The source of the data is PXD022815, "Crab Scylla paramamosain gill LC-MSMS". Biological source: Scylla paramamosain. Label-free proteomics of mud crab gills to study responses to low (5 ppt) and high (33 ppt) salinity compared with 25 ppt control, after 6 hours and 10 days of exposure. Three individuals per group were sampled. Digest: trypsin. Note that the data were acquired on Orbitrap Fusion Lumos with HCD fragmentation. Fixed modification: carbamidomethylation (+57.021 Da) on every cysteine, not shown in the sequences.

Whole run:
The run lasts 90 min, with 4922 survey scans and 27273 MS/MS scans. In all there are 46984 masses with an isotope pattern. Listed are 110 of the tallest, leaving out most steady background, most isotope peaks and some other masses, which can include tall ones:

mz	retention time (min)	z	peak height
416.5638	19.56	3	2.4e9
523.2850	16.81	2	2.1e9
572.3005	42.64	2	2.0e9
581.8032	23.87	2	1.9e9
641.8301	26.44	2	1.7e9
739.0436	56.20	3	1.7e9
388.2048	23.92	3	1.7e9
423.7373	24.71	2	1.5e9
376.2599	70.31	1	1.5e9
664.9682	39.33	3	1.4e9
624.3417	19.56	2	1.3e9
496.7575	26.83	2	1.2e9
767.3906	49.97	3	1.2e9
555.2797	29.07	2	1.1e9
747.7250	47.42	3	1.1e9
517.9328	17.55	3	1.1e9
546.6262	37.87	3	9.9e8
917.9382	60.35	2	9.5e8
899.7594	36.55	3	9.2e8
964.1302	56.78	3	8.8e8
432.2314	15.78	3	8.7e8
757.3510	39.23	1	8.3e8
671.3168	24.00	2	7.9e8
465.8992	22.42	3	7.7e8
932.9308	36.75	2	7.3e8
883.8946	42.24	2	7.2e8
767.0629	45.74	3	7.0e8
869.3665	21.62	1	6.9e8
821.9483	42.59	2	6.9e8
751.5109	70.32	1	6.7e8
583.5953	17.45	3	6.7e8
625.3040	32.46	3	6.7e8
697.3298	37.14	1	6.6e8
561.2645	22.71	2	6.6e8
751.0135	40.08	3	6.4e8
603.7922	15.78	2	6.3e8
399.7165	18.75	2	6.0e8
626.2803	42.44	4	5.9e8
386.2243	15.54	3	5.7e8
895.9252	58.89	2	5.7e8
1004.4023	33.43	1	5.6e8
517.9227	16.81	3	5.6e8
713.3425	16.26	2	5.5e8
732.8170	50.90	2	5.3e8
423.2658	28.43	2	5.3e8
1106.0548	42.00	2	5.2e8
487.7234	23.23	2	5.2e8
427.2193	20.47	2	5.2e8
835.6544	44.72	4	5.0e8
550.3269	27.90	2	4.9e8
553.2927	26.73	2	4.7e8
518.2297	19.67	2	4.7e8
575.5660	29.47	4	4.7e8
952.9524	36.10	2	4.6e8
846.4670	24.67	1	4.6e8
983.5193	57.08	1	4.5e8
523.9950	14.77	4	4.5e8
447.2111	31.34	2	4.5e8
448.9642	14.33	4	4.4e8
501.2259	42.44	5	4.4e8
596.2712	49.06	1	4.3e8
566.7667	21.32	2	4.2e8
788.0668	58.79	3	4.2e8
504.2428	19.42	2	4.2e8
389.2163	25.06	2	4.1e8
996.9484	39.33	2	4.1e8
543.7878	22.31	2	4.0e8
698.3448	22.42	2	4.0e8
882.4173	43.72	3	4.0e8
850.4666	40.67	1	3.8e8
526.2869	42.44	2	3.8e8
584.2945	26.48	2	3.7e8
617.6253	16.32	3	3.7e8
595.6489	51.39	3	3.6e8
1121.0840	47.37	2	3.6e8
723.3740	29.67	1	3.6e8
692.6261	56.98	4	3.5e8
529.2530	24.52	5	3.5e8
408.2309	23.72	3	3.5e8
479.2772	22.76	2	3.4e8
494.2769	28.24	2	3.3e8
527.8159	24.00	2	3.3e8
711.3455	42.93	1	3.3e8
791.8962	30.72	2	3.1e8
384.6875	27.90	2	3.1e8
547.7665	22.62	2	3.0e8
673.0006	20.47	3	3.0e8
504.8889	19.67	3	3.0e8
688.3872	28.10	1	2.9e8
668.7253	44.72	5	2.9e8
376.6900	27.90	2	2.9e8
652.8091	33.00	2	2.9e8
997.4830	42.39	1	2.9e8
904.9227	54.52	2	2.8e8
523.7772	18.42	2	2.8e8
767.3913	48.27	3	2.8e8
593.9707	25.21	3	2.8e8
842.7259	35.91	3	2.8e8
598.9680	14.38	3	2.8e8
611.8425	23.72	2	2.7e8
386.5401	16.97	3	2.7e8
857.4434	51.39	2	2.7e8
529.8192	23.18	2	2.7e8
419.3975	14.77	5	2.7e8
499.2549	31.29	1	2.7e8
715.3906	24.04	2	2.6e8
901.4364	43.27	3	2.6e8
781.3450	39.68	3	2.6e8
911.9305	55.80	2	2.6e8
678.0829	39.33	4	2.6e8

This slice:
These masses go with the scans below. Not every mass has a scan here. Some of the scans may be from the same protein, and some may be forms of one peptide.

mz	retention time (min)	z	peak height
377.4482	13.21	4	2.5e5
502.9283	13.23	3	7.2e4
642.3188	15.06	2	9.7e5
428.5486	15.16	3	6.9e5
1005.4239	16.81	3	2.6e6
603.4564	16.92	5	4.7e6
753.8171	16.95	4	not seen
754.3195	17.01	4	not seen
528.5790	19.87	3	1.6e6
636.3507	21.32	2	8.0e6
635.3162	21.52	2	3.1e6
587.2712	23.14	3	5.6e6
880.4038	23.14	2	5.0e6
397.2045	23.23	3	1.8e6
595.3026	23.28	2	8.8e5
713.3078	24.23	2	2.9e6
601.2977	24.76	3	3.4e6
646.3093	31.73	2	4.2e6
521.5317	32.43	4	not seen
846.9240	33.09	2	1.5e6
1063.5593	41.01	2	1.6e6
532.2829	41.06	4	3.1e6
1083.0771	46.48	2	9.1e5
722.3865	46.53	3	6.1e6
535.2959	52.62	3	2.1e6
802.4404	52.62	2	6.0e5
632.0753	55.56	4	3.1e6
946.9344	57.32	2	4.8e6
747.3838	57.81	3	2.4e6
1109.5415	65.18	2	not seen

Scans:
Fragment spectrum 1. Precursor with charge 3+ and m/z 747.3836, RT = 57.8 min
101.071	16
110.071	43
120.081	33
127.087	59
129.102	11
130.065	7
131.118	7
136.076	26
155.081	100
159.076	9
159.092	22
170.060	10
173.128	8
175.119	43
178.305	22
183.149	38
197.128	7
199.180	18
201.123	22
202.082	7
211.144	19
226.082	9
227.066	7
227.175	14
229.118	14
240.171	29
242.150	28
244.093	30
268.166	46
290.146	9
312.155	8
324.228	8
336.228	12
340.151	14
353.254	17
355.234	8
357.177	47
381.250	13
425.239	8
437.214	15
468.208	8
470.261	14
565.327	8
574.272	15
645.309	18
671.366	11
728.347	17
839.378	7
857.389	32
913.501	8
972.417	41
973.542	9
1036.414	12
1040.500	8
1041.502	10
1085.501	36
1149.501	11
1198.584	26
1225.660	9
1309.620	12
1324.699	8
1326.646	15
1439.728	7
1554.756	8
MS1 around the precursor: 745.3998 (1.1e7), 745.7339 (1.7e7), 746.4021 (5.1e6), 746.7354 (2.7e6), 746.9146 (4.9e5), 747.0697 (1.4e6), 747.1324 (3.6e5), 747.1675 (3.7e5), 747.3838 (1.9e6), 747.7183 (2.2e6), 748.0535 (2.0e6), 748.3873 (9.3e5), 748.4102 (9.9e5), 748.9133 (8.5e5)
Leading candidate: GPILLQDIQLLDEM(+15.99)AHFDR [almost certain, 99%]
Source protein: Catalase (O3P69_008712, D0EVW7)
Annotation: 101.071 = Imm-Q, 110.071 = Imm-H, 120.081 = Imm-F, 127.087 = a2, 155.081 = b2, 175.119 = y1, 240.171 = a3, 268.166 = b3, 290.146 = y2, 324.228 = int PIL, 353.254 = a4, 355.234 = int LLQ, 357.177 = int LQD, 381.250 = b4, 437.214 = y3, 470.261 = int LLQD, 574.272 = y4, 645.309 = y5, 728.347 = y6-CH4SO, 857.389 = y7-CH4SO, 972.417 = y8-CH4SO, 1036.414 = y8, 1085.501 = y9-CH4SO, 1149.501 = y9, 1198.584 = y10-CH4SO, 1326.646 = y11-CH4SO, 1439.728 = y12-CH4SO, 1554.756 = y13-CH4SO

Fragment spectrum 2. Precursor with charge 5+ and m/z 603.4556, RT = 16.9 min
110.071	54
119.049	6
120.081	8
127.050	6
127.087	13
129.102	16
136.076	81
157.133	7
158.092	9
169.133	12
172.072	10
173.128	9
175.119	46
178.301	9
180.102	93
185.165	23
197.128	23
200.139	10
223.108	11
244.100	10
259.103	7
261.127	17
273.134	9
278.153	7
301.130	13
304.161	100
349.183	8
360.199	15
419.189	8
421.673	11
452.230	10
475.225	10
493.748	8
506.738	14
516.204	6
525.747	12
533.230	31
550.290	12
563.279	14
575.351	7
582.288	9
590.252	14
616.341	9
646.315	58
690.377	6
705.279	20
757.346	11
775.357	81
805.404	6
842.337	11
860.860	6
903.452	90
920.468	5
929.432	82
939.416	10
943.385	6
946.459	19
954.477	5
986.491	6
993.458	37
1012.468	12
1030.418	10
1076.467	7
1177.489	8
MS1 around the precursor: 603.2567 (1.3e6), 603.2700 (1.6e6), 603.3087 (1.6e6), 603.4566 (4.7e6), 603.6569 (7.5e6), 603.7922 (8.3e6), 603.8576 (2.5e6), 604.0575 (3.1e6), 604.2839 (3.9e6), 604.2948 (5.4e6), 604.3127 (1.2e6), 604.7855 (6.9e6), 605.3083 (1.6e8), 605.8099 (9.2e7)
Leading candidate: YSGNAGNSLEYHHYNQFSTHDDDNAR picked at isotope +1 [more likely than not, 75%]; else YSGNAGNSLEYHHYN(+0.98)QFSTHDDDNAR [less likely, 5%]
The 1 Da shift has two readings: isotope or deamidation.
Source protein: Fibrinogen C-terminal domain-containing protein (O3P69_005763, A0AAW0U822)
Annotation (best match): 110.071 = Imm-H, 120.081 = Imm-F, 136.076 = Imm-Y, 158.092 = y1-NH3, 175.119 = y1, 223.108 = a2, 259.103 = int SGN, 360.199 = y3, 421.673 = y7(2+), 475.225 = y4, 590.252 = y5, 705.279 = y6, 842.337 = y7, 943.385 = y8, 1030.418 = y9, 1177.489 = y10

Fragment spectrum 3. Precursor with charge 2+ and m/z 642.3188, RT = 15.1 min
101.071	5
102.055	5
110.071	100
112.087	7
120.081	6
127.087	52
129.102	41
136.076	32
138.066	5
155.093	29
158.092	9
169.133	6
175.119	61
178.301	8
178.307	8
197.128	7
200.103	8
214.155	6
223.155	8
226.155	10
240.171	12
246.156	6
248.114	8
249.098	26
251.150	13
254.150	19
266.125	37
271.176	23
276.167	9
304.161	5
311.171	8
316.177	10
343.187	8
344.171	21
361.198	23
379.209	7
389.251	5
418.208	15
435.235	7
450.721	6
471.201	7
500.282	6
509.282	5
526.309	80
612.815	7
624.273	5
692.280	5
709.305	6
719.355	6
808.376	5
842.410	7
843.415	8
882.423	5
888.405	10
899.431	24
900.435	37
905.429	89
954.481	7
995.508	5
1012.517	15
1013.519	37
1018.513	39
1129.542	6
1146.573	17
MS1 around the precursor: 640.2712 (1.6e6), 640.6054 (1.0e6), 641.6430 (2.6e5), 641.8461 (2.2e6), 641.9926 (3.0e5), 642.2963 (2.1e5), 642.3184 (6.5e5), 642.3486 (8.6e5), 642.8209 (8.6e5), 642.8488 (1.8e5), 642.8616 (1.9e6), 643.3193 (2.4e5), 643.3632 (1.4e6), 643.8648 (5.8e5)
Leading candidate: HQIPVNCPYR [almost certain, 99%]
Source protein: Catalase (O3P69_008712, D0EVW7)
Annotation: 101.071 = Imm-Q, 110.071 = Imm-H, 112.087 = Imm-R-NH3, 136.076 = Imm-Y, 158.092 = y1-NH3, 169.133 = int PV-CO, 175.119 = y1, 197.128 = int PV, 248.114 = b2-H2O, 249.098 = b2-NH3, 266.125 = b2, 311.171 = int PVN, 361.198 = b3-H2O, 379.209 = b3, 418.208 = y3-NH3, 435.235 = y3, 471.201 = int PVNC, 692.280 = y5-NH3, 709.305 = y5, 808.376 = y6, 888.405 = y7-NH3, 905.429 = y7, 1018.513 = y8, 1129.542 = y9-NH3, 1146.573 = y9

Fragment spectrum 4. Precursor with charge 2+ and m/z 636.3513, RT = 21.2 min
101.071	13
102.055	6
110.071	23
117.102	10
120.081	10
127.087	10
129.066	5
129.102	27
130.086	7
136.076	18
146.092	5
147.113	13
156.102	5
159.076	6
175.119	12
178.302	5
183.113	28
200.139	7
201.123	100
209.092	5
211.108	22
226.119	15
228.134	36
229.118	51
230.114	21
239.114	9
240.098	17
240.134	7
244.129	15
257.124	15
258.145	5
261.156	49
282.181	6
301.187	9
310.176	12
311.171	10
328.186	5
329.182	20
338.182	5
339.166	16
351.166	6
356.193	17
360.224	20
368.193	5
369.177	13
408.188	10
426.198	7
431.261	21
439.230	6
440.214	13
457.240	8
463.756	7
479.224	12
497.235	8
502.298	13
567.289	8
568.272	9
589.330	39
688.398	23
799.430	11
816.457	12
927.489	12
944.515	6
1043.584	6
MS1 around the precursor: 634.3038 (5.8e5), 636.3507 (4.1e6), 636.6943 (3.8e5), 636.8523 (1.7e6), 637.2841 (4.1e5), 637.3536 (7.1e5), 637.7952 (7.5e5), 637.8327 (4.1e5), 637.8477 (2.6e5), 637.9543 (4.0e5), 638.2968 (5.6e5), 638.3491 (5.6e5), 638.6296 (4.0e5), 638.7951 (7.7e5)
Leading candidate: EVVQQVSAAVNK [almost certain, 99%]
Source protein: Fibrinogen C-terminal domain-containing protein (O3P69_005763, A0AAW0U822)
Annotation: 101.071 = Imm-Q, 102.055 = a1, 129.102 = y1-H2O, 130.086 = y1-NH3, 147.113 = y1, 159.076 = int SA, 200.139 = int VQ-CO, 201.123 = a2, 211.108 = b2-H2O, 228.134 = int VQ, 229.118 = b2, 230.114 = int SAA, 240.134 = int VSA-H2O, 244.129 = y2-NH3, 257.124 = int QQ, 258.145 = int VSA, 261.156 = y2, 310.176 = b3-H2O, 328.186 = b3, 329.182 = int VSAA, 356.193 = int VQQ, 360.224 = y3, 431.261 = y4, 463.756 = y9-H2O(2+), 502.298 = y5, 589.330 = y6, 688.398 = y7, 799.430 = y8-NH3, 816.457 = y8, 927.489 = y9-NH3, 944.515 = y9, 1043.584 = y10

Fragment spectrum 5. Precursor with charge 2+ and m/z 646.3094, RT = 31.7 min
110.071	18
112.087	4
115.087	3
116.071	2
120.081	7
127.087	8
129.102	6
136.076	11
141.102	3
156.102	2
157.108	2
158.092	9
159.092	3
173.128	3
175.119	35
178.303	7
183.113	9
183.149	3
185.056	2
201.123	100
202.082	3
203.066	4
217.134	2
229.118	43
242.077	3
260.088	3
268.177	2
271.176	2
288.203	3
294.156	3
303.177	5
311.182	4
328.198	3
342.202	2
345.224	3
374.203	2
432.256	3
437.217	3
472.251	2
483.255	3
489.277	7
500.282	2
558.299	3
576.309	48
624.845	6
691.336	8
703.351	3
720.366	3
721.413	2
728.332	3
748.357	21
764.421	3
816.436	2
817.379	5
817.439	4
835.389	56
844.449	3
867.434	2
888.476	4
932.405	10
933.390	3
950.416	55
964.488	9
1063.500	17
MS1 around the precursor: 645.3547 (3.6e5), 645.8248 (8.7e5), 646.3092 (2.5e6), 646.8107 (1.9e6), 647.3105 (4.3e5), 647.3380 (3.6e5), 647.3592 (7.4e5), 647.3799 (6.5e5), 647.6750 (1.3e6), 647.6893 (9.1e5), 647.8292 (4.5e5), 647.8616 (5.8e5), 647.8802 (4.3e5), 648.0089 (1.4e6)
Leading candidate: DLLDSGDSGSGLR [almost certain, 99%]
Source protein: Fibrinogen C-terminal domain-containing protein (O3P69_005763, A0AAW0U822)
Annotation: 112.087 = Imm-R-NH3, 157.108 = y1-H2O, 158.092 = y1-NH3, 175.119 = y1, 185.056 = int DS-H2O, 201.123 = a2, 202.082 = int GSG, 203.066 = int DS, 229.118 = b2, 242.077 = int DSG-H2O, 260.088 = int DSG, 271.176 = y2-NH3, 288.203 = y2, 328.198 = y3-NH3, 342.202 = b3, 345.224 = y3, 432.256 = y4, 472.251 = y5-NH3, 489.277 = y5, 558.299 = y6-H2O, 576.309 = y6, 691.336 = y7, 748.357 = y8, 817.379 = y9-H2O, 835.389 = y9, 932.405 = y10-H2O, 933.390 = y10-NH3, 950.416 = y10, 1063.500 = y11

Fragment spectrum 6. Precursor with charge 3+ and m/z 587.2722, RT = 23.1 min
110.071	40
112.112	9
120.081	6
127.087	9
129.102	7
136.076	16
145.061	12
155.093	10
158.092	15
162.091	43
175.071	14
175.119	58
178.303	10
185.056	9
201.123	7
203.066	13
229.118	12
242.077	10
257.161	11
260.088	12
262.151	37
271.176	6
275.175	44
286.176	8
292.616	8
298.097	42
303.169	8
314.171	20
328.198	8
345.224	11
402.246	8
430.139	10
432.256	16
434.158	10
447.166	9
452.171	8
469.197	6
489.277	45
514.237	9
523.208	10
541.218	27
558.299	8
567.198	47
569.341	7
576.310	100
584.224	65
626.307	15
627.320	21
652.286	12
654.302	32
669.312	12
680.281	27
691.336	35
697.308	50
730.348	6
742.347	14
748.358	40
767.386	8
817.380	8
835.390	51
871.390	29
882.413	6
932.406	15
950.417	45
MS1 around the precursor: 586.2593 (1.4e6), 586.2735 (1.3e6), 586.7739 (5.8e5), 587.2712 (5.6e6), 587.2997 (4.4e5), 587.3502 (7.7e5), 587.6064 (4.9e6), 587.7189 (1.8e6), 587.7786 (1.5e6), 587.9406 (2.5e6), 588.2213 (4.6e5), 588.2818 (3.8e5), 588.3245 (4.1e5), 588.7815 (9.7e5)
Relative to scan 5, this peptide measures about 468.19 Da heavier. Shared peaks include that scan's y3, y4, y5, y6, y7, y8, y9 and y10. Shifted by that mass: scan 5's b2 to 697.308 (b5 here).
Leading candidate: HCK(+43.01)DLLDSGDSGSGLR [highly likely, 90%]
Source protein: Fibrinogen C-terminal domain-containing protein (O3P69_005763, A0AAW0U822)
Annotation: 110.071 = Imm-H, 145.061 = int SG, 158.092 = y1-NH3, 175.071 = int DS-CO, 175.119 = y1, 185.056 = int DS-H2O, 201.123 = int DL-CO, 203.066 = int DS, 229.118 = int DL, 242.077 = int DSG-H2O, 260.088 = int DSG, 271.176 = y2-NH3, 292.616 = b4(2+), 298.097 = b2, 328.198 = y3-NH3, 345.224 = y3, 432.256 = y4, 447.166 = int CK(+43.01)D, 452.171 = b3-NH3, 469.197 = b3, 489.277 = y5, 558.299 = y6-H2O, 567.198 = b4-NH3, 576.310 = y6, 584.224 = b4, 669.312 = a5, 680.281 = b5-NH3, 691.336 = y7, 697.308 = b5, 730.348 = y8-H2O, 748.358 = y8, 817.380 = y9-H2O, 835.390 = y9, 932.406 = y10-H2O, 950.417 = y10

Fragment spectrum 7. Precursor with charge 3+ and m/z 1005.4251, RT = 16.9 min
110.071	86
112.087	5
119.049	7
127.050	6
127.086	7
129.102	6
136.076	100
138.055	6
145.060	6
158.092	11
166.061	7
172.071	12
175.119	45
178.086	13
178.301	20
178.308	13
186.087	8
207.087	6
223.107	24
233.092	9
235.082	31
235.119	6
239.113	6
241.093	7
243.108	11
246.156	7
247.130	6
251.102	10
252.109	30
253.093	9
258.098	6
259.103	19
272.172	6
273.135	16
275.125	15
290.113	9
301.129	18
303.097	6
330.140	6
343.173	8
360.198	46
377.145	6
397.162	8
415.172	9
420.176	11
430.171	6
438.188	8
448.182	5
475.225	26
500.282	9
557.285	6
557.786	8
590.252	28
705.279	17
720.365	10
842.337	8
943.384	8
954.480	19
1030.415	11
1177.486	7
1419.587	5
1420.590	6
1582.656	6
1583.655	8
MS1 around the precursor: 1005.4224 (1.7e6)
Leading candidate: YSGNAGNSLEYHHYNQFSTHDDDNAR picked at isotope +2 [almost certain, 98%]
Source protein: Fibrinogen C-terminal domain-containing protein (O3P69_005763, A0AAW0U822)
Annotation: 110.071 = Imm-H, 112.087 = Imm-R-NH3, 127.050 = int SG-H2O, 136.076 = Imm-Y, 145.060 = int SG, 158.092 = y1-NH3, 172.071 = int GN, 175.119 = y1, 186.087 = int NA, 223.107 = a2, 233.092 = b2-H2O, 239.113 = int TH, 241.093 = int SGN-H2O, 243.108 = int NQ, 246.156 = y2, 247.130 = int HH-CO, 251.102 = b2, 253.093 = int HD, 259.103 = int SGN, 273.135 = int YH-CO, 275.125 = int HH, 290.113 = b3-H2O, 301.129 = int YH, 330.140 = int SGNA, 343.173 = y3-NH3, 360.198 = y3, 415.172 = int HYN, 430.171 = int EYH, 438.188 = int YHH, 475.225 = y4, 590.252 = y5, 705.279 = y6, 842.337 = y7, 943.384 = y8, 1030.415 = y9, 1177.486 = y10, 1419.587 = y12, 1420.590 = y12 M+1, 1582.656 = y13, 1583.655 = y13 M+1

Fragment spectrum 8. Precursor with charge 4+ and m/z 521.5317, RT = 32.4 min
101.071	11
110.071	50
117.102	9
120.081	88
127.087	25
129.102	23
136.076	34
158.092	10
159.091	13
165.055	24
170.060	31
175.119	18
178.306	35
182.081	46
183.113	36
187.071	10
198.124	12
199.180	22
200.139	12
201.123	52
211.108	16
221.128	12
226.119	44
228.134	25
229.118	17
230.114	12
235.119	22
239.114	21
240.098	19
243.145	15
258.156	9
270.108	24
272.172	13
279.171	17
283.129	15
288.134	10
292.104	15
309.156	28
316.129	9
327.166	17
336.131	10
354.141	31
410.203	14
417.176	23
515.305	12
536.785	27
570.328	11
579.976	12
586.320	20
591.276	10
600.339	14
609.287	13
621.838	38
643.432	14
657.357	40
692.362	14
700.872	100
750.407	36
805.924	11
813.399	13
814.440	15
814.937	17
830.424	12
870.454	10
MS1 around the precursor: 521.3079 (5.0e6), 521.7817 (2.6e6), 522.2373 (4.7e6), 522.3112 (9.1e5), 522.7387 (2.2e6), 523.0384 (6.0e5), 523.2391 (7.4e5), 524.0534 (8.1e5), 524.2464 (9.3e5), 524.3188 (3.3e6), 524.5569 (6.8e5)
Leading candidate: EVVQQVSAAVNKWESRPR [almost certain, 99%]
Source protein: Fibrinogen C-terminal domain-containing protein (O3P69_005763, A0AAW0U822)
Annotation: 101.071 = Imm-Q, 158.092 = y1-NH3, 159.091 = Imm-W, 175.119 = y1, 201.123 = a2, 211.108 = b2-H2O, 229.118 = b2, 230.114 = int SAA, 258.156 = y4(2+), 272.172 = y2, 515.305 = y4, 536.785 = y8(2+), 586.320 = y9(2+), 621.838 = y10(2+), 657.357 = y11(2+), 692.362 = y12-NH3(2+), 700.872 = y12(2+), 750.407 = y13(2+), 805.924 = y14-NH3(2+), 813.399 = y6-NH3, 814.440 = y14(2+), 814.937 = y14(2+) M+1, 830.424 = y6

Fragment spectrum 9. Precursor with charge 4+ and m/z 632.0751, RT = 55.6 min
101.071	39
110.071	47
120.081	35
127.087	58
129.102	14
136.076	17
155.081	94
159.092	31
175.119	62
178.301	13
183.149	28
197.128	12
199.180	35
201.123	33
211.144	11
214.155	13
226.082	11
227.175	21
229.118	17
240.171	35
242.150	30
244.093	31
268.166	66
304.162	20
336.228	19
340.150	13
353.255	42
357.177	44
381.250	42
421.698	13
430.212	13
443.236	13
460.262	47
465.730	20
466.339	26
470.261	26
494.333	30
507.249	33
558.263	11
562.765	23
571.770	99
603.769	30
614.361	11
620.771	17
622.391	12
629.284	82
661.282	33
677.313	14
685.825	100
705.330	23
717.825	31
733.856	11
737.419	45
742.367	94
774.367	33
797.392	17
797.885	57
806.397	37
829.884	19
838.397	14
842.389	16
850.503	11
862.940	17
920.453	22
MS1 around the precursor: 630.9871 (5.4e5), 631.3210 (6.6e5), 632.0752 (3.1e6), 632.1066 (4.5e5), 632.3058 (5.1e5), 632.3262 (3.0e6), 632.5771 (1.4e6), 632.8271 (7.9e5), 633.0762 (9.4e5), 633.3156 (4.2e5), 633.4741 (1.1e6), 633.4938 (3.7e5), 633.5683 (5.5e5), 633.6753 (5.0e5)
Against scan 1, the neutral mass is about 285.14 Da heavier. Recurring here: that scan's b2, b3, b4 and y1.
Leading candidate: GPILLQDIQLLDEM(+15.99)AHFDRER [almost certain, 99%]
Source protein: Catalase (O3P69_008712, D0EVW7)
Annotation: 101.071 = Imm-Q, 110.071 = Imm-H, 120.081 = Imm-F, 127.087 = a2, 155.081 = b2, 175.119 = y1, 183.149 = int PI-CO, 199.180 = int IL-CO, 201.123 = int DI-CO, 211.144 = int PI, 214.155 = int LQ-CO, 227.175 = int IL, 229.118 = int DI, 240.171 = a3, 242.150 = int LQ, 244.093 = int QD, 268.166 = b3, 304.162 = y2, 353.255 = a4, 357.177 = int LQD, 381.250 = b4, 421.698 = y6-NH3(2+), 430.212 = y6(2+), 443.236 = y3-NH3, 460.262 = y3, 465.730 = y7(2+), 466.339 = a5, 470.261 = int LLQD, 494.333 = b5, 558.263 = y4-NH3, 571.770 = y9-CH4SO(2+), 603.769 = y9(2+), 622.391 = b6, 629.284 = y10-CH4SO(2+), 661.282 = y10(2+), 685.825 = y11-CH4SO(2+), 705.330 = y5-NH3, 717.825 = y11(2+), 737.419 = b7, 742.367 = y12-CH4SO(2+), 774.367 = y12(2+), 806.397 = y13-CH4SO(2+), 829.884 = y13-NH3(2+), 838.397 = y13(2+), 842.389 = y6-NH3, 850.503 = b8

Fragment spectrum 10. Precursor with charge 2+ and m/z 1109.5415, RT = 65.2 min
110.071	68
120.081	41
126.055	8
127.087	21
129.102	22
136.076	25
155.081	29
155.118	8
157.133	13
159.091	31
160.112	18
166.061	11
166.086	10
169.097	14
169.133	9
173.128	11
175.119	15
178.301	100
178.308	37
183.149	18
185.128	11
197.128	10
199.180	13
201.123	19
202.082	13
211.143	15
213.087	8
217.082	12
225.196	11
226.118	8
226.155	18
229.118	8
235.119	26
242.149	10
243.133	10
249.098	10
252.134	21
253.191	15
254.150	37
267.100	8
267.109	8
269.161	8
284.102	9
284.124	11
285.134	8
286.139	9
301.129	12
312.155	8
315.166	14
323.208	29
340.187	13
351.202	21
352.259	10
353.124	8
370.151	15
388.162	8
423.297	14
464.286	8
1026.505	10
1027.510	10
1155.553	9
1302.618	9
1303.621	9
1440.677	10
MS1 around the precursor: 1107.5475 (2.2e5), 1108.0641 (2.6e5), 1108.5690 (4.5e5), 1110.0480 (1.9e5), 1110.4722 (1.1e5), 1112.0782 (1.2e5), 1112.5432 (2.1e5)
Leading candidate: unidentified

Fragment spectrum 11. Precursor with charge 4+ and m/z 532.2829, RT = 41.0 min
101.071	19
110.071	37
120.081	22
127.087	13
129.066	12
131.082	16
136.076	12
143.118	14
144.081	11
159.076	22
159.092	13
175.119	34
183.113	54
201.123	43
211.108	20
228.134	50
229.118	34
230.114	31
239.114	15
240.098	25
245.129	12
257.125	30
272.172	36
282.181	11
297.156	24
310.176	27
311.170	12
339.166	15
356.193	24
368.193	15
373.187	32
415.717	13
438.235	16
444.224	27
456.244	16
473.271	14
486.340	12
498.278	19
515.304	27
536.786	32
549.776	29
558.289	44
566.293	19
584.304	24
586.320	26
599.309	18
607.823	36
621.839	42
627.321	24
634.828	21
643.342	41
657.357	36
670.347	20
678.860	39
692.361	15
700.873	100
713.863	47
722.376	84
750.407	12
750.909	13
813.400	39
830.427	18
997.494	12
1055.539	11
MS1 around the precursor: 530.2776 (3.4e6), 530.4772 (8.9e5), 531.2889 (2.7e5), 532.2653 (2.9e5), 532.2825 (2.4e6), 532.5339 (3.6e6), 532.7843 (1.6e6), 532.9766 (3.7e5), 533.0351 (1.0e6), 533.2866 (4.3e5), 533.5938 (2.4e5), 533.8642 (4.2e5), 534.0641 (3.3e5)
Against scan 8, the neutral mass is about 43.00 Da heavier. Shared peaks include scan 8's b2, y1, y2, y4 and y6. Moved by the same mass, divided by the ion's charge: that scan's y8(2+) to 558.289, y9(2+) to 607.823, y10(2+) to 643.342, y11(2+) to 678.860, y12(2+) to 722.376.
Leading candidate: EVVQQVSAAVNK(+43.01)WESRPR [more likely than not, 65%]
Source protein: Fibrinogen C-terminal domain-containing protein (O3P69_005763, A0AAW0U822), if the peptide is right
Annotation: 101.071 = Imm-Q, 131.082 = int SA-CO, 159.076 = int SA, 159.092 = Imm-W, 175.119 = y1, 201.123 = a2, 211.108 = b2-H2O, 228.134 = int VQ, 229.118 = b2, 230.114 = int SAA, 257.125 = int QQ, 272.172 = y2, 310.176 = b3-H2O, 356.193 = int VQQ, 415.717 = y6(2+), 438.235 = b4-H2O, 456.244 = b4, 498.278 = y4-NH3, 515.304 = y4, 549.776 = y8-NH3(2+), 558.289 = y8(2+), 566.293 = b5-H2O, 584.304 = b5, 599.309 = y9-NH3(2+), 607.823 = y9(2+), 627.321 = y5-NH3, 634.828 = y10-NH3(2+), 643.342 = y10(2+), 670.347 = y11-NH3(2+), 678.860 = y11(2+), 713.863 = y12-NH3(2+), 722.376 = y12(2+), 813.400 = y6-NH3, 830.427 = y6

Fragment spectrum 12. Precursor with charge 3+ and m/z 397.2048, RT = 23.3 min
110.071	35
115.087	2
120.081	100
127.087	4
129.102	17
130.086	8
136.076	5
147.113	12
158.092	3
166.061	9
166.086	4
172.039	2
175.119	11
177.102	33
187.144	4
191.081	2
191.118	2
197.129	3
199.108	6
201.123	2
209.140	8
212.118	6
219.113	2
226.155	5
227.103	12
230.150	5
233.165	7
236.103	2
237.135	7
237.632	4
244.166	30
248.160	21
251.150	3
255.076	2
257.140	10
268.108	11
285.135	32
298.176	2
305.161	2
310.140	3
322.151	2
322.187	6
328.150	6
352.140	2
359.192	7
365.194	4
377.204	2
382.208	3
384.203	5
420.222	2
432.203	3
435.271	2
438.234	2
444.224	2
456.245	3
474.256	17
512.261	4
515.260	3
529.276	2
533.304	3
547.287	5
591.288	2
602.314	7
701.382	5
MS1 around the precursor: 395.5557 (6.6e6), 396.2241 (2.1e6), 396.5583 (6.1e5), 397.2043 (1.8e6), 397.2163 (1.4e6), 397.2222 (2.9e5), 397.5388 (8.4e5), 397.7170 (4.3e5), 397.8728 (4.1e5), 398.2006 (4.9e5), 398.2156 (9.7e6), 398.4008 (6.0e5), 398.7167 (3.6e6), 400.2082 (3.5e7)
Leading candidate: GFFHVGAPETK [almost certain, 99%]
Source protein: Fibrinogen C-terminal domain-containing protein (O3P69_005763, A0AAW0U822)
Annotation: 110.071 = Imm-H, 120.081 = Imm-F, 129.102 = y1-H2O, 130.086 = y1-NH3, 147.113 = y1, 177.102 = a2, 199.108 = int PE-CO, 209.140 = int HV-CO, 227.103 = int PE, 230.150 = y2-H2O, 237.135 = int HV, 237.632 = y4(2+), 248.160 = y2, 257.140 = int FH-CO, 285.135 = int FH, 310.140 = int PET-H2O, 328.150 = int PET, 359.192 = y3-H2O, 365.194 = int HVGA, 377.204 = y3, 384.203 = int FHV, 432.203 = int FFH, 456.245 = y4-H2O, 474.256 = y4, 602.314 = y6, 701.382 = y7

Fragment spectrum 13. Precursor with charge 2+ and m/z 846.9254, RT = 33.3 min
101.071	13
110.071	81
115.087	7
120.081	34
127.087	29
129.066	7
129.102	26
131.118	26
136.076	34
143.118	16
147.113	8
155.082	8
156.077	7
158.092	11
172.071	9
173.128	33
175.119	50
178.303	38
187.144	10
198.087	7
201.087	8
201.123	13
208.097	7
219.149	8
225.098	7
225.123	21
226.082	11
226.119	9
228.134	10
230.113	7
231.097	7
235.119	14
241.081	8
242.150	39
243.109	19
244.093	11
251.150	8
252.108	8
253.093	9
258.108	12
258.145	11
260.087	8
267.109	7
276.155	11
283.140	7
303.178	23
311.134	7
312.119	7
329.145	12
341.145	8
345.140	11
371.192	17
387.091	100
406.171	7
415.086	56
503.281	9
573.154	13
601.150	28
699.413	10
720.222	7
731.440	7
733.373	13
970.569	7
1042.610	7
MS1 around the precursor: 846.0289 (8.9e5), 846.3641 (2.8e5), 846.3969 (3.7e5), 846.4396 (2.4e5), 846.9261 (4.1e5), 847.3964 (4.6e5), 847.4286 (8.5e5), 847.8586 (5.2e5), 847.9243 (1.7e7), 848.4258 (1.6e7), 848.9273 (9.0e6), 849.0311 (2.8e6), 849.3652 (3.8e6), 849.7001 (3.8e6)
Leading candidate: LQEAINQYTENLEK [highly likely, 90%]
Source protein: EGF-like domain-containing protein (O3P69_001466, A0AAW0UXX4)
Annotation: 101.071 = Imm-Q, 129.102 = y1-H2O, 136.076 = Imm-Y, 147.113 = y1, 225.123 = b2-NH3, 242.150 = b2, 258.145 = y2-H2O, 276.155 = y2, 371.192 = b3, 503.281 = y4, 733.373 = y6

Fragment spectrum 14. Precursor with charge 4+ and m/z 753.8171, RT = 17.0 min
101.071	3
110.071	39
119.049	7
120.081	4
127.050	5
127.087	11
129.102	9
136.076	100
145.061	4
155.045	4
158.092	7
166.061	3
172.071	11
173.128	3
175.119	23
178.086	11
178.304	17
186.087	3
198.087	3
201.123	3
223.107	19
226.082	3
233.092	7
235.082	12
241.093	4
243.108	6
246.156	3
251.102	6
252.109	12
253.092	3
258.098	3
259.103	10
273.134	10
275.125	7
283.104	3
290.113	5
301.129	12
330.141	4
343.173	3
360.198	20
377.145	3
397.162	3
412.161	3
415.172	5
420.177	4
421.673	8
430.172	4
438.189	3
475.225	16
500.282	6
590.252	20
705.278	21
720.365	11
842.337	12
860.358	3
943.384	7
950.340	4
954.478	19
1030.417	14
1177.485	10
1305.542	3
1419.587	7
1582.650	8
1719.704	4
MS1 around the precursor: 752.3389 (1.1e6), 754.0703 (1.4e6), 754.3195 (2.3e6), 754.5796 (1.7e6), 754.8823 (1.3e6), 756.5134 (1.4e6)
Leading candidate: YSGNAGNSLEYHHYNQFSTHDDDNAR [almost certain, 99%]
Source protein: Fibrinogen C-terminal domain-containing protein (O3P69_005763, A0AAW0U822)
Annotation: 101.071 = Imm-Q, 110.071 = Imm-H, 120.081 = Imm-F, 127.050 = int SG-H2O, 136.076 = Imm-Y, 145.061 = int SG, 158.092 = y1-NH3, 172.071 = int GN, 173.128 = int SL-CO, 175.119 = y1, 186.087 = int NA, 201.123 = int SL, 223.107 = a2, 233.092 = b2-H2O, 241.093 = int SGN-H2O, 243.108 = int NQ, 246.156 = y2, 251.102 = b2, 253.092 = int HD, 259.103 = int SGN, 273.134 = int YH-CO, 275.125 = int HH, 290.113 = b3-H2O, 301.129 = int YH, 330.141 = int SGNA, 343.173 = y3-NH3, 360.198 = y3, 412.161 = int EYH-H2O, 415.172 = int HYN, 421.673 = y7(2+), 430.172 = int EYH, 438.189 = int YHH, 475.225 = y4, 590.252 = y5, 705.278 = y6, 842.337 = y7, 860.358 = y14(2+), 943.384 = y8, 1030.417 = y9, 1177.485 = y10, 1305.542 = y11, 1419.587 = y12, 1582.650 = y13, 1719.704 = y14

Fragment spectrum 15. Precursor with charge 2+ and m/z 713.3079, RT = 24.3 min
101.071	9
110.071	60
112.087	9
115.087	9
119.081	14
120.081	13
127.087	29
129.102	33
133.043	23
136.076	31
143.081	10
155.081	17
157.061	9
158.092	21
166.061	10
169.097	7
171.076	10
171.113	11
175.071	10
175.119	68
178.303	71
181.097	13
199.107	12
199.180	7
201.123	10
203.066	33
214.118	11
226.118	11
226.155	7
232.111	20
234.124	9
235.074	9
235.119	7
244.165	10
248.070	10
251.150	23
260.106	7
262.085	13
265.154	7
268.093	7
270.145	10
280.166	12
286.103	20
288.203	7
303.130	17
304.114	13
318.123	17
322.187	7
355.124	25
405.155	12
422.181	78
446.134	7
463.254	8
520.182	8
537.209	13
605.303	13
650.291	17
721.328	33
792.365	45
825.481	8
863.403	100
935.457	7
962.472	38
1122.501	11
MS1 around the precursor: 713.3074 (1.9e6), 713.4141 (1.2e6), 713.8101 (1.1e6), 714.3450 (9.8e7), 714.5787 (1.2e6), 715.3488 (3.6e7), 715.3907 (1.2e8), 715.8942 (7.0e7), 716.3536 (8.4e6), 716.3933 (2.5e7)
Leading candidate: SDTCVAAALDSCR [almost certain, 99%]
Source protein: Fibrinogen C-terminal domain-containing protein (O3P69_005763, A0AAW0U822)
Annotation: 112.087 = Imm-R-NH3, 115.087 = int AA-CO, 133.043 = Imm-C(cam), 143.081 = int AA, 158.092 = y1-NH3, 171.113 = int VA, 175.071 = a2, 175.119 = y1, 203.066 = b2, 214.118 = int AAA, 232.111 = int CV-CO, 248.070 = int SC, 260.106 = int CV, 262.085 = int TC, 286.103 = b3-H2O, 304.114 = b3, 318.123 = y2-NH3, 405.155 = y3-NH3, 422.181 = y3, 446.134 = b4-H2O, 520.182 = y4-NH3, 537.209 = y4, 650.291 = y5, 721.328 = y6, 792.365 = y7, 863.403 = y8, 962.472 = y9, 1122.501 = y10

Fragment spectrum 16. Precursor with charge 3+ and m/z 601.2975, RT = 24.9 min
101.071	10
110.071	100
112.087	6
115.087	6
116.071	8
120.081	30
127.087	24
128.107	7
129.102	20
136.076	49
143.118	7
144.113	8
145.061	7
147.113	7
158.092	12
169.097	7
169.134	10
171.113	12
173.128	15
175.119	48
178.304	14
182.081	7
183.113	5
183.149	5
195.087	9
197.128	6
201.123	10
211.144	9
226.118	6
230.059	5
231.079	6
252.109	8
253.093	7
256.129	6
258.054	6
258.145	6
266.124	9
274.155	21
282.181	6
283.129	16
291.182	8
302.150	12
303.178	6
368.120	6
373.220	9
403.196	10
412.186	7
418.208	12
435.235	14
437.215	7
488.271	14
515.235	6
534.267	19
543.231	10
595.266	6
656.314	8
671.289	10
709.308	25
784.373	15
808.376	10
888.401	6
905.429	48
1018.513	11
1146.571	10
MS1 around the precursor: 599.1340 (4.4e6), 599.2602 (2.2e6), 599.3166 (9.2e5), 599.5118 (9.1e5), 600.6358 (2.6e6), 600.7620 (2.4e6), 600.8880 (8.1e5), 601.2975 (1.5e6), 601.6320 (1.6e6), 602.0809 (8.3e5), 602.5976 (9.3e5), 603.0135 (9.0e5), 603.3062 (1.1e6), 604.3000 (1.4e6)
Compared with scan 3, the neutral mass is about 518.25 Da heavier. Recurring here: that scan's y1, y3, y5, y6, y7, y8 and y9. Shifted by that mass: that scan's b2 to 784.373 (b7 here).
Leading candidate: LGANYHQIPVNCPYR [almost certain, 99%]
Source protein: Catalase (O3P69_008712, D0EVW7)
Annotation: 101.071 = Imm-Q, 110.071 = Imm-H, 112.087 = Imm-R-NH3, 136.076 = Imm-Y, 143.118 = a2, 158.092 = y1-NH3, 169.134 = int PV-CO, 171.113 = b2, 175.119 = y1, 183.149 = int IP-CO, 197.128 = int PV, 211.144 = int IP, 266.124 = int HQ, 418.208 = y3-NH3, 435.235 = y3, 543.231 = int NYHQ, 595.266 = y4, 656.314 = b6, 709.308 = y5, 784.373 = b7, 808.376 = y6, 888.401 = y7-NH3, 905.429 = y7, 1018.513 = y8, 1146.571 = y9

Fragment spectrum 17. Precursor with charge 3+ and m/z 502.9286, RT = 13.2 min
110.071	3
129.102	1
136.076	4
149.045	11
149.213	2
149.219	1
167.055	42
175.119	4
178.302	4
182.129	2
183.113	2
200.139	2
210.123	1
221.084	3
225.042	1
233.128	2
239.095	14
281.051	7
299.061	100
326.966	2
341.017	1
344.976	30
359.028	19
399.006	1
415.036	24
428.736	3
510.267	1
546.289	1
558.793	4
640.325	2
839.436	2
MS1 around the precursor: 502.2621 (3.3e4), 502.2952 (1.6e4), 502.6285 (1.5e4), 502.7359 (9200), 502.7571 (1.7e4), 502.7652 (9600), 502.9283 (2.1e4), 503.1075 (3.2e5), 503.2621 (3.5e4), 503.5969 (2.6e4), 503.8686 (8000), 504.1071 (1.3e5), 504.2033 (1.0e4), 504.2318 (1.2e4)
Leading candidate: QVYPYPGRPHHR [highly likely, 90%]
Source protein: Fibrinogen C-terminal domain-containing protein (O3P69_005763, A0AAW0U822)
Annotation: 110.071 = Imm-H, 136.076 = Imm-Y, 175.119 = y1, 200.139 = a2, 210.123 = b2-H2O, 428.736 = y7(2+), 510.267 = y8(2+), 546.289 = y4, 558.793 = y9(2+), 640.325 = y10(2+), 839.436 = y7-NH3

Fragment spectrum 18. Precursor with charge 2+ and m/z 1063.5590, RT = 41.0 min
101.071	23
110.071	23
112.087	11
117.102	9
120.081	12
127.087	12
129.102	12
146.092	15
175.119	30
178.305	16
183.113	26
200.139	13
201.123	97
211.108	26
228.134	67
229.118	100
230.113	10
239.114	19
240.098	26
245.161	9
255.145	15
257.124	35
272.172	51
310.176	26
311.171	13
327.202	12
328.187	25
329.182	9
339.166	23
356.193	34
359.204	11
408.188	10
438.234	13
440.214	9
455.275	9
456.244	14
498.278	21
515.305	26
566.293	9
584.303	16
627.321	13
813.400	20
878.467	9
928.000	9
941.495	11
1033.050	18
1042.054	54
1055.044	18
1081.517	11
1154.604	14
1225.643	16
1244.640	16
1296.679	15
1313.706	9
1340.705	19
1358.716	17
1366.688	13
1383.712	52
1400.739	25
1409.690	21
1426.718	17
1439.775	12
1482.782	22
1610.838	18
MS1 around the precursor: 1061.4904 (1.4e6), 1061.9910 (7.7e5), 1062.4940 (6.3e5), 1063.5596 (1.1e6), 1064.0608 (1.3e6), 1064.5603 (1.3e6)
Leading candidate: unidentified

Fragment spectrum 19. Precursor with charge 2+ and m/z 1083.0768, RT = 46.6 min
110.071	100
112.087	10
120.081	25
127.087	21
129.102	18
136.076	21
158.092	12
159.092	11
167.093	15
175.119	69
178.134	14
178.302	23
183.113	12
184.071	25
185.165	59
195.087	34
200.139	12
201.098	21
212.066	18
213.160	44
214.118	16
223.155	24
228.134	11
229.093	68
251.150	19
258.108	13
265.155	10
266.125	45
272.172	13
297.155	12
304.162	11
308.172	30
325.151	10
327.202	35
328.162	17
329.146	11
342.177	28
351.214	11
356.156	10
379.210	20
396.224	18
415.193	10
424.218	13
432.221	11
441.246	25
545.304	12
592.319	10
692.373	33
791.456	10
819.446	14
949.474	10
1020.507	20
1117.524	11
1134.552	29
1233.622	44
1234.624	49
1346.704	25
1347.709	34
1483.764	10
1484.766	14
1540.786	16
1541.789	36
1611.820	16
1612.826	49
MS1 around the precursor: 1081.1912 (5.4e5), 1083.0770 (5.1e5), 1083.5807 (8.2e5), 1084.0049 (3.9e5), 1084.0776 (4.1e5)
Leading candidate: LVNNIAGHIVNAQEFLQER [almost certain, 99%]
Source protein: Catalase (O3P69_008712, D0EVW7)
Annotation: 110.071 = Imm-H, 112.087 = Imm-R-NH3, 120.081 = Imm-F, 158.092 = y1-NH3, 167.093 = int GH-CO, 175.119 = y1, 185.165 = a2, 195.087 = int GH, 200.139 = int NI-CO, 201.098 = int NN-CO, 213.160 = b2, 214.118 = int VN, 223.155 = int HI-CO, 228.134 = int NI, 229.093 = int NN, 251.150 = int HI, 258.108 = int QE, 266.125 = int AGH, 304.162 = y2, 308.172 = int GHI, 327.202 = b3, 328.162 = int VNN, 329.146 = int AQE, 342.177 = int NNI, 379.210 = int IAGH, 415.193 = y3-NH3, 424.218 = b4-NH3, 432.221 = y3, 441.246 = b4, 545.304 = y4, 692.373 = y5, 791.456 = a8, 819.446 = b8, 949.474 = y7, 1020.507 = y8, 1117.524 = y9-NH3, 1134.552 = y9, 1233.622 = y10, 1234.624 = y10 M+1, 1346.704 = y11, 1347.709 = y11 M+1, 1483.764 = y12, 1484.766 = y12 M+1, 1540.786 = y13, 1611.820 = y14

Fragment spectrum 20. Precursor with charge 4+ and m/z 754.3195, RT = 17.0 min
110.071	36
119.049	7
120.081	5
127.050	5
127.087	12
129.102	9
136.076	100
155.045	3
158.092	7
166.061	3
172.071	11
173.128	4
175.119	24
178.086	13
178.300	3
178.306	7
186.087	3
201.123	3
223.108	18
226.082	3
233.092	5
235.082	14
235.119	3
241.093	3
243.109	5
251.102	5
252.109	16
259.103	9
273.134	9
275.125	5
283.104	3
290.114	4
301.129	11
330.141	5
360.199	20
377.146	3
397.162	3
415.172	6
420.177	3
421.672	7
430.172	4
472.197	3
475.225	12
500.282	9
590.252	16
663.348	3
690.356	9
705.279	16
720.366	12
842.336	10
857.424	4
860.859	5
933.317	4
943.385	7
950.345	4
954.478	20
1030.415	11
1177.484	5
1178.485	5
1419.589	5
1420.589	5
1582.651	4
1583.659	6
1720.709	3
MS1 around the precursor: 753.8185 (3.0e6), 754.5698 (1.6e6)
Leading candidate: YSGNAGNSLEYHHYNQFSTHDDDNAR picked at isotope +2 [highly likely, 90%]
Source protein: Fibrinogen C-terminal domain-containing protein (O3P69_005763, A0AAW0U822)
Annotation: 110.071 = Imm-H, 120.081 = Imm-F, 136.076 = Imm-Y, 158.092 = y1-NH3, 172.071 = int GN, 173.128 = int SL-CO, 175.119 = y1, 186.087 = int NA, 201.123 = int SL, 223.108 = a2, 233.092 = b2-H2O, 241.093 = int SGN-H2O, 243.109 = int NQ, 251.102 = b2, 259.103 = int SGN, 273.134 = int YH-CO, 275.125 = int HH, 290.114 = b3-H2O, 301.129 = int YH, 330.141 = int SGNA, 360.199 = y3, 415.172 = int HYN, 421.672 = y7(2+), 430.172 = int EYH, 472.197 = y8(2+), 475.225 = y4, 590.252 = y5, 705.279 = y6, 842.336 = y7, 943.385 = y8, 1030.415 = y9, 1177.484 = y10, 1178.485 = y10 M+1, 1419.589 = y12, 1420.589 = y12 M+1, 1582.651 = y13, 1583.659 = y13 M+1

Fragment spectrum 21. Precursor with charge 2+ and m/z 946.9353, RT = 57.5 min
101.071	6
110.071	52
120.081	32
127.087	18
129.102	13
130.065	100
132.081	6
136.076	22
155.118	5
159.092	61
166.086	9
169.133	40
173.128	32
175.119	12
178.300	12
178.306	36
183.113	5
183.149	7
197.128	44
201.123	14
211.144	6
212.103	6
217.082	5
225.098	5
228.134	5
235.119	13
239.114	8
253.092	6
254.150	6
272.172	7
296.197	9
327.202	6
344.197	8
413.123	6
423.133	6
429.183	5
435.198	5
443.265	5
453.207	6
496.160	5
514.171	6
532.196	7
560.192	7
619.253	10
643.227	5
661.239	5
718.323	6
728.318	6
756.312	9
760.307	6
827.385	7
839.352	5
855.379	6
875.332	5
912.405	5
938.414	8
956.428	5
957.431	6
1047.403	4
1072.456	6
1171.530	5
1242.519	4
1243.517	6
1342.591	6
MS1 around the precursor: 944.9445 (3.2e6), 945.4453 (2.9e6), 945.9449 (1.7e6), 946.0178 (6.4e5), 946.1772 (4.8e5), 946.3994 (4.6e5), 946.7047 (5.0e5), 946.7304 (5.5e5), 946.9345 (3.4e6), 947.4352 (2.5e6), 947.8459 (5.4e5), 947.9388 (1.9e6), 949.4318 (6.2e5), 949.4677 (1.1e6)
Leading candidate: VPVFCDHTVDGGGWTVF [more likely than not, 80%]
Source protein: Fibrinogen C-terminal domain-containing protein (O3P69_005763, A0AAW0U822), if the peptide is right
Annotation: 110.071 = Imm-H, 120.081 = Imm-F, 159.092 = Imm-W, 166.086 = y1, 169.133 = a2, 197.128 = b2, 296.197 = b3, 344.197 = int PVF, 413.123 = int CDH, 423.133 = int FCD, 443.265 = b4, 453.207 = int DHTV, 514.171 = int CDHT, 560.192 = int FCDH, 619.253 = int PVFCD, 718.323 = b6, 756.312 = int PVFCDH, 827.385 = a7, 855.379 = b7, 938.414 = p-NH3(2+), 956.428 = b8

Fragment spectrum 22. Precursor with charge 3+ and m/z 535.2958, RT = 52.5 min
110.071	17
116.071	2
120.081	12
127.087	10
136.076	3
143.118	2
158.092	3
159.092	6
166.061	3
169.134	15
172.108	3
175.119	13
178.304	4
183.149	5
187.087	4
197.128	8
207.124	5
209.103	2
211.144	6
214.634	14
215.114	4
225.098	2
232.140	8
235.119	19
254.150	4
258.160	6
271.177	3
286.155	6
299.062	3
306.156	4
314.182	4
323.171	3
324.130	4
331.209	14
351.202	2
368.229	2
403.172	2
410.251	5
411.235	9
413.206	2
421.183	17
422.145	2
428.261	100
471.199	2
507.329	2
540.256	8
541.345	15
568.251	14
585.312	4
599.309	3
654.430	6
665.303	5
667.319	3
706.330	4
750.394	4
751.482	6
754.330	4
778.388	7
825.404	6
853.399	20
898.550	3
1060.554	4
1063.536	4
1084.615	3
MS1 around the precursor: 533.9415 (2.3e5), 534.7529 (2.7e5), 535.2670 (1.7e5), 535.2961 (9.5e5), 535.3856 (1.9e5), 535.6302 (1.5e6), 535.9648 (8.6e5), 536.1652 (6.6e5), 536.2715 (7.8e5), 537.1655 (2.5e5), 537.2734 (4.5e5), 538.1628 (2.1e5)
Leading candidate: VWPHADFPLIPVGR [almost certain, 99%]
Source protein: Catalase (O3P69_008712, D0EVW7)
Annotation: 110.071 = Imm-H, 120.081 = Imm-F, 158.092 = y1-NH3, 159.092 = Imm-W, 169.134 = int PV-CO, 175.119 = y1, 183.149 = int PL-CO, 197.128 = int PV, 207.124 = int PH-CO, 209.103 = int HA, 211.144 = int PL, 214.634 = y4(2+), 215.114 = y2-NH3, 232.140 = y2, 235.119 = int PH, 254.150 = int PVG, 258.160 = a2, 271.177 = y5(2+), 286.155 = b2, 306.156 = int PHA, 314.182 = y3-NH3, 324.130 = int HAD, 331.209 = y3, 410.251 = y4-H2O, 411.235 = y4-NH3, 421.183 = int PHAD, 428.261 = y4, 471.199 = int HADF, 541.345 = y5, 568.251 = int PHADF, 654.430 = y6, 665.303 = int PHADFP, 706.330 = b6, 751.482 = y7, 825.404 = a7, 853.399 = b7, 898.550 = y8, 1063.536 = b9, 1084.615 = y10

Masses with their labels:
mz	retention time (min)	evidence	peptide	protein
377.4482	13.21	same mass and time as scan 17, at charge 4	QVYPYPGRPHHR	Fibrinogen C-terminal domain-containing protein (A0AAW0U822)
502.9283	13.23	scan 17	QVYPYPGRPHHR	Fibrinogen C-terminal domain-containing protein (A0AAW0U822)
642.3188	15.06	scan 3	HQIPVNCPYR	Catalase (D0EVW7)
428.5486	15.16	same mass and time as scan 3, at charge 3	HQIPVNCPYR	Catalase (D0EVW7)
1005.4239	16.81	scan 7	YSGNAGNSLEYHHYNQFSTHDDDNAR picked at isotope +2	Fibrinogen C-terminal domain-containing protein (A0AAW0U822)
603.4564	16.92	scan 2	YSGNAGNSLEYHHYNQFSTHDDDNAR picked at isotope +1 (uncertain)	Fibrinogen C-terminal domain-containing protein (A0AAW0U822)
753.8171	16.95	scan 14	YSGNAGNSLEYHHYNQFSTHDDDNAR	Fibrinogen C-terminal domain-containing protein (A0AAW0U822)
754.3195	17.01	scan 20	YSGNAGNSLEYHHYNQFSTHDDDNAR picked at isotope +2	Fibrinogen C-terminal domain-containing protein (A0AAW0U822)
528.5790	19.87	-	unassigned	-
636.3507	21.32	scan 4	EVVQQVSAAVNK	Fibrinogen C-terminal domain-containing protein (A0AAW0U822)
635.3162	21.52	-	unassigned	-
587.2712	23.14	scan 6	HCK(+43.01)DLLDSGDSGSGLR	Fibrinogen C-terminal domain-containing protein (A0AAW0U822)
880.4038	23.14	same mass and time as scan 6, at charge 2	HCK(+43.01)DLLDSGDSGSGLR	Fibrinogen C-terminal domain-containing protein (A0AAW0U822)
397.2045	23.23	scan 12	GFFHVGAPETK	Fibrinogen C-terminal domain-containing protein (A0AAW0U822)
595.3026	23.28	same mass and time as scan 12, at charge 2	GFFHVGAPETK	Fibrinogen C-terminal domain-containing protein (A0AAW0U822)
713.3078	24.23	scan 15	SDTCVAAALDSCR	Fibrinogen C-terminal domain-containing protein (A0AAW0U822)
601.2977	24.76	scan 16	LGANYHQIPVNCPYR	Catalase (D0EVW7)
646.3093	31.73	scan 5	DLLDSGDSGSGLR	Fibrinogen C-terminal domain-containing protein (A0AAW0U822)
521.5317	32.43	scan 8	EVVQQVSAAVNKWESRPR	Fibrinogen C-terminal domain-containing protein (A0AAW0U822)
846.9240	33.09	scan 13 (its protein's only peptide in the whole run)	LQEAINQYTENLEK	EGF-like domain-containing protein (A0AAW0UXX4) (rests on one peptide)
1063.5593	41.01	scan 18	unassigned	-
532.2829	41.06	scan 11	EVVQQVSAAVNK(+43.01)WESRPR (uncertain)	Fibrinogen C-terminal domain-containing protein (A0AAW0U822), if the peptide is right
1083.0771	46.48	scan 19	LVNNIAGHIVNAQEFLQER	Catalase (D0EVW7)
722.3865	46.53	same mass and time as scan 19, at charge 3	LVNNIAGHIVNAQEFLQER	Catalase (D0EVW7)
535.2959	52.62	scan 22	VWPHADFPLIPVGR	Catalase (D0EVW7)
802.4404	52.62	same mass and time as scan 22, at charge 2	VWPHADFPLIPVGR	Catalase (D0EVW7)
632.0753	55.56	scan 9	GPILLQDIQLLDEM(+15.99)AHFDRER	Catalase (D0EVW7)
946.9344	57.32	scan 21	VPVFCDHTVDGGGWTVF (uncertain)	Fibrinogen C-terminal domain-containing protein (A0AAW0U822), if the peptide is right
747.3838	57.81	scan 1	GPILLQDIQLLDEM(+15.99)AHFDR	Catalase (D0EVW7)
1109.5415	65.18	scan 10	unassigned	-

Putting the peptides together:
- Scans 1, 3, 9, 16, 19 and 22: 6 peptides of Catalase (O3P69_008712, D0EVW7). These scans cover residues 44-64, 298-311, 362-376 and 455-473 of its 517 residues.
- Scans 2, 4, 5, 6, 7, 8, 12, 14, 15, 17 and 20: 8 peptides of Fibrinogen C-terminal domain-containing protein (O3P69_005763, A0AAW0U822). These scans cover residues 48-60, 77-122, 204-214 and 222-247 of its 400 residues. Scans 11 and 21 may belong here too.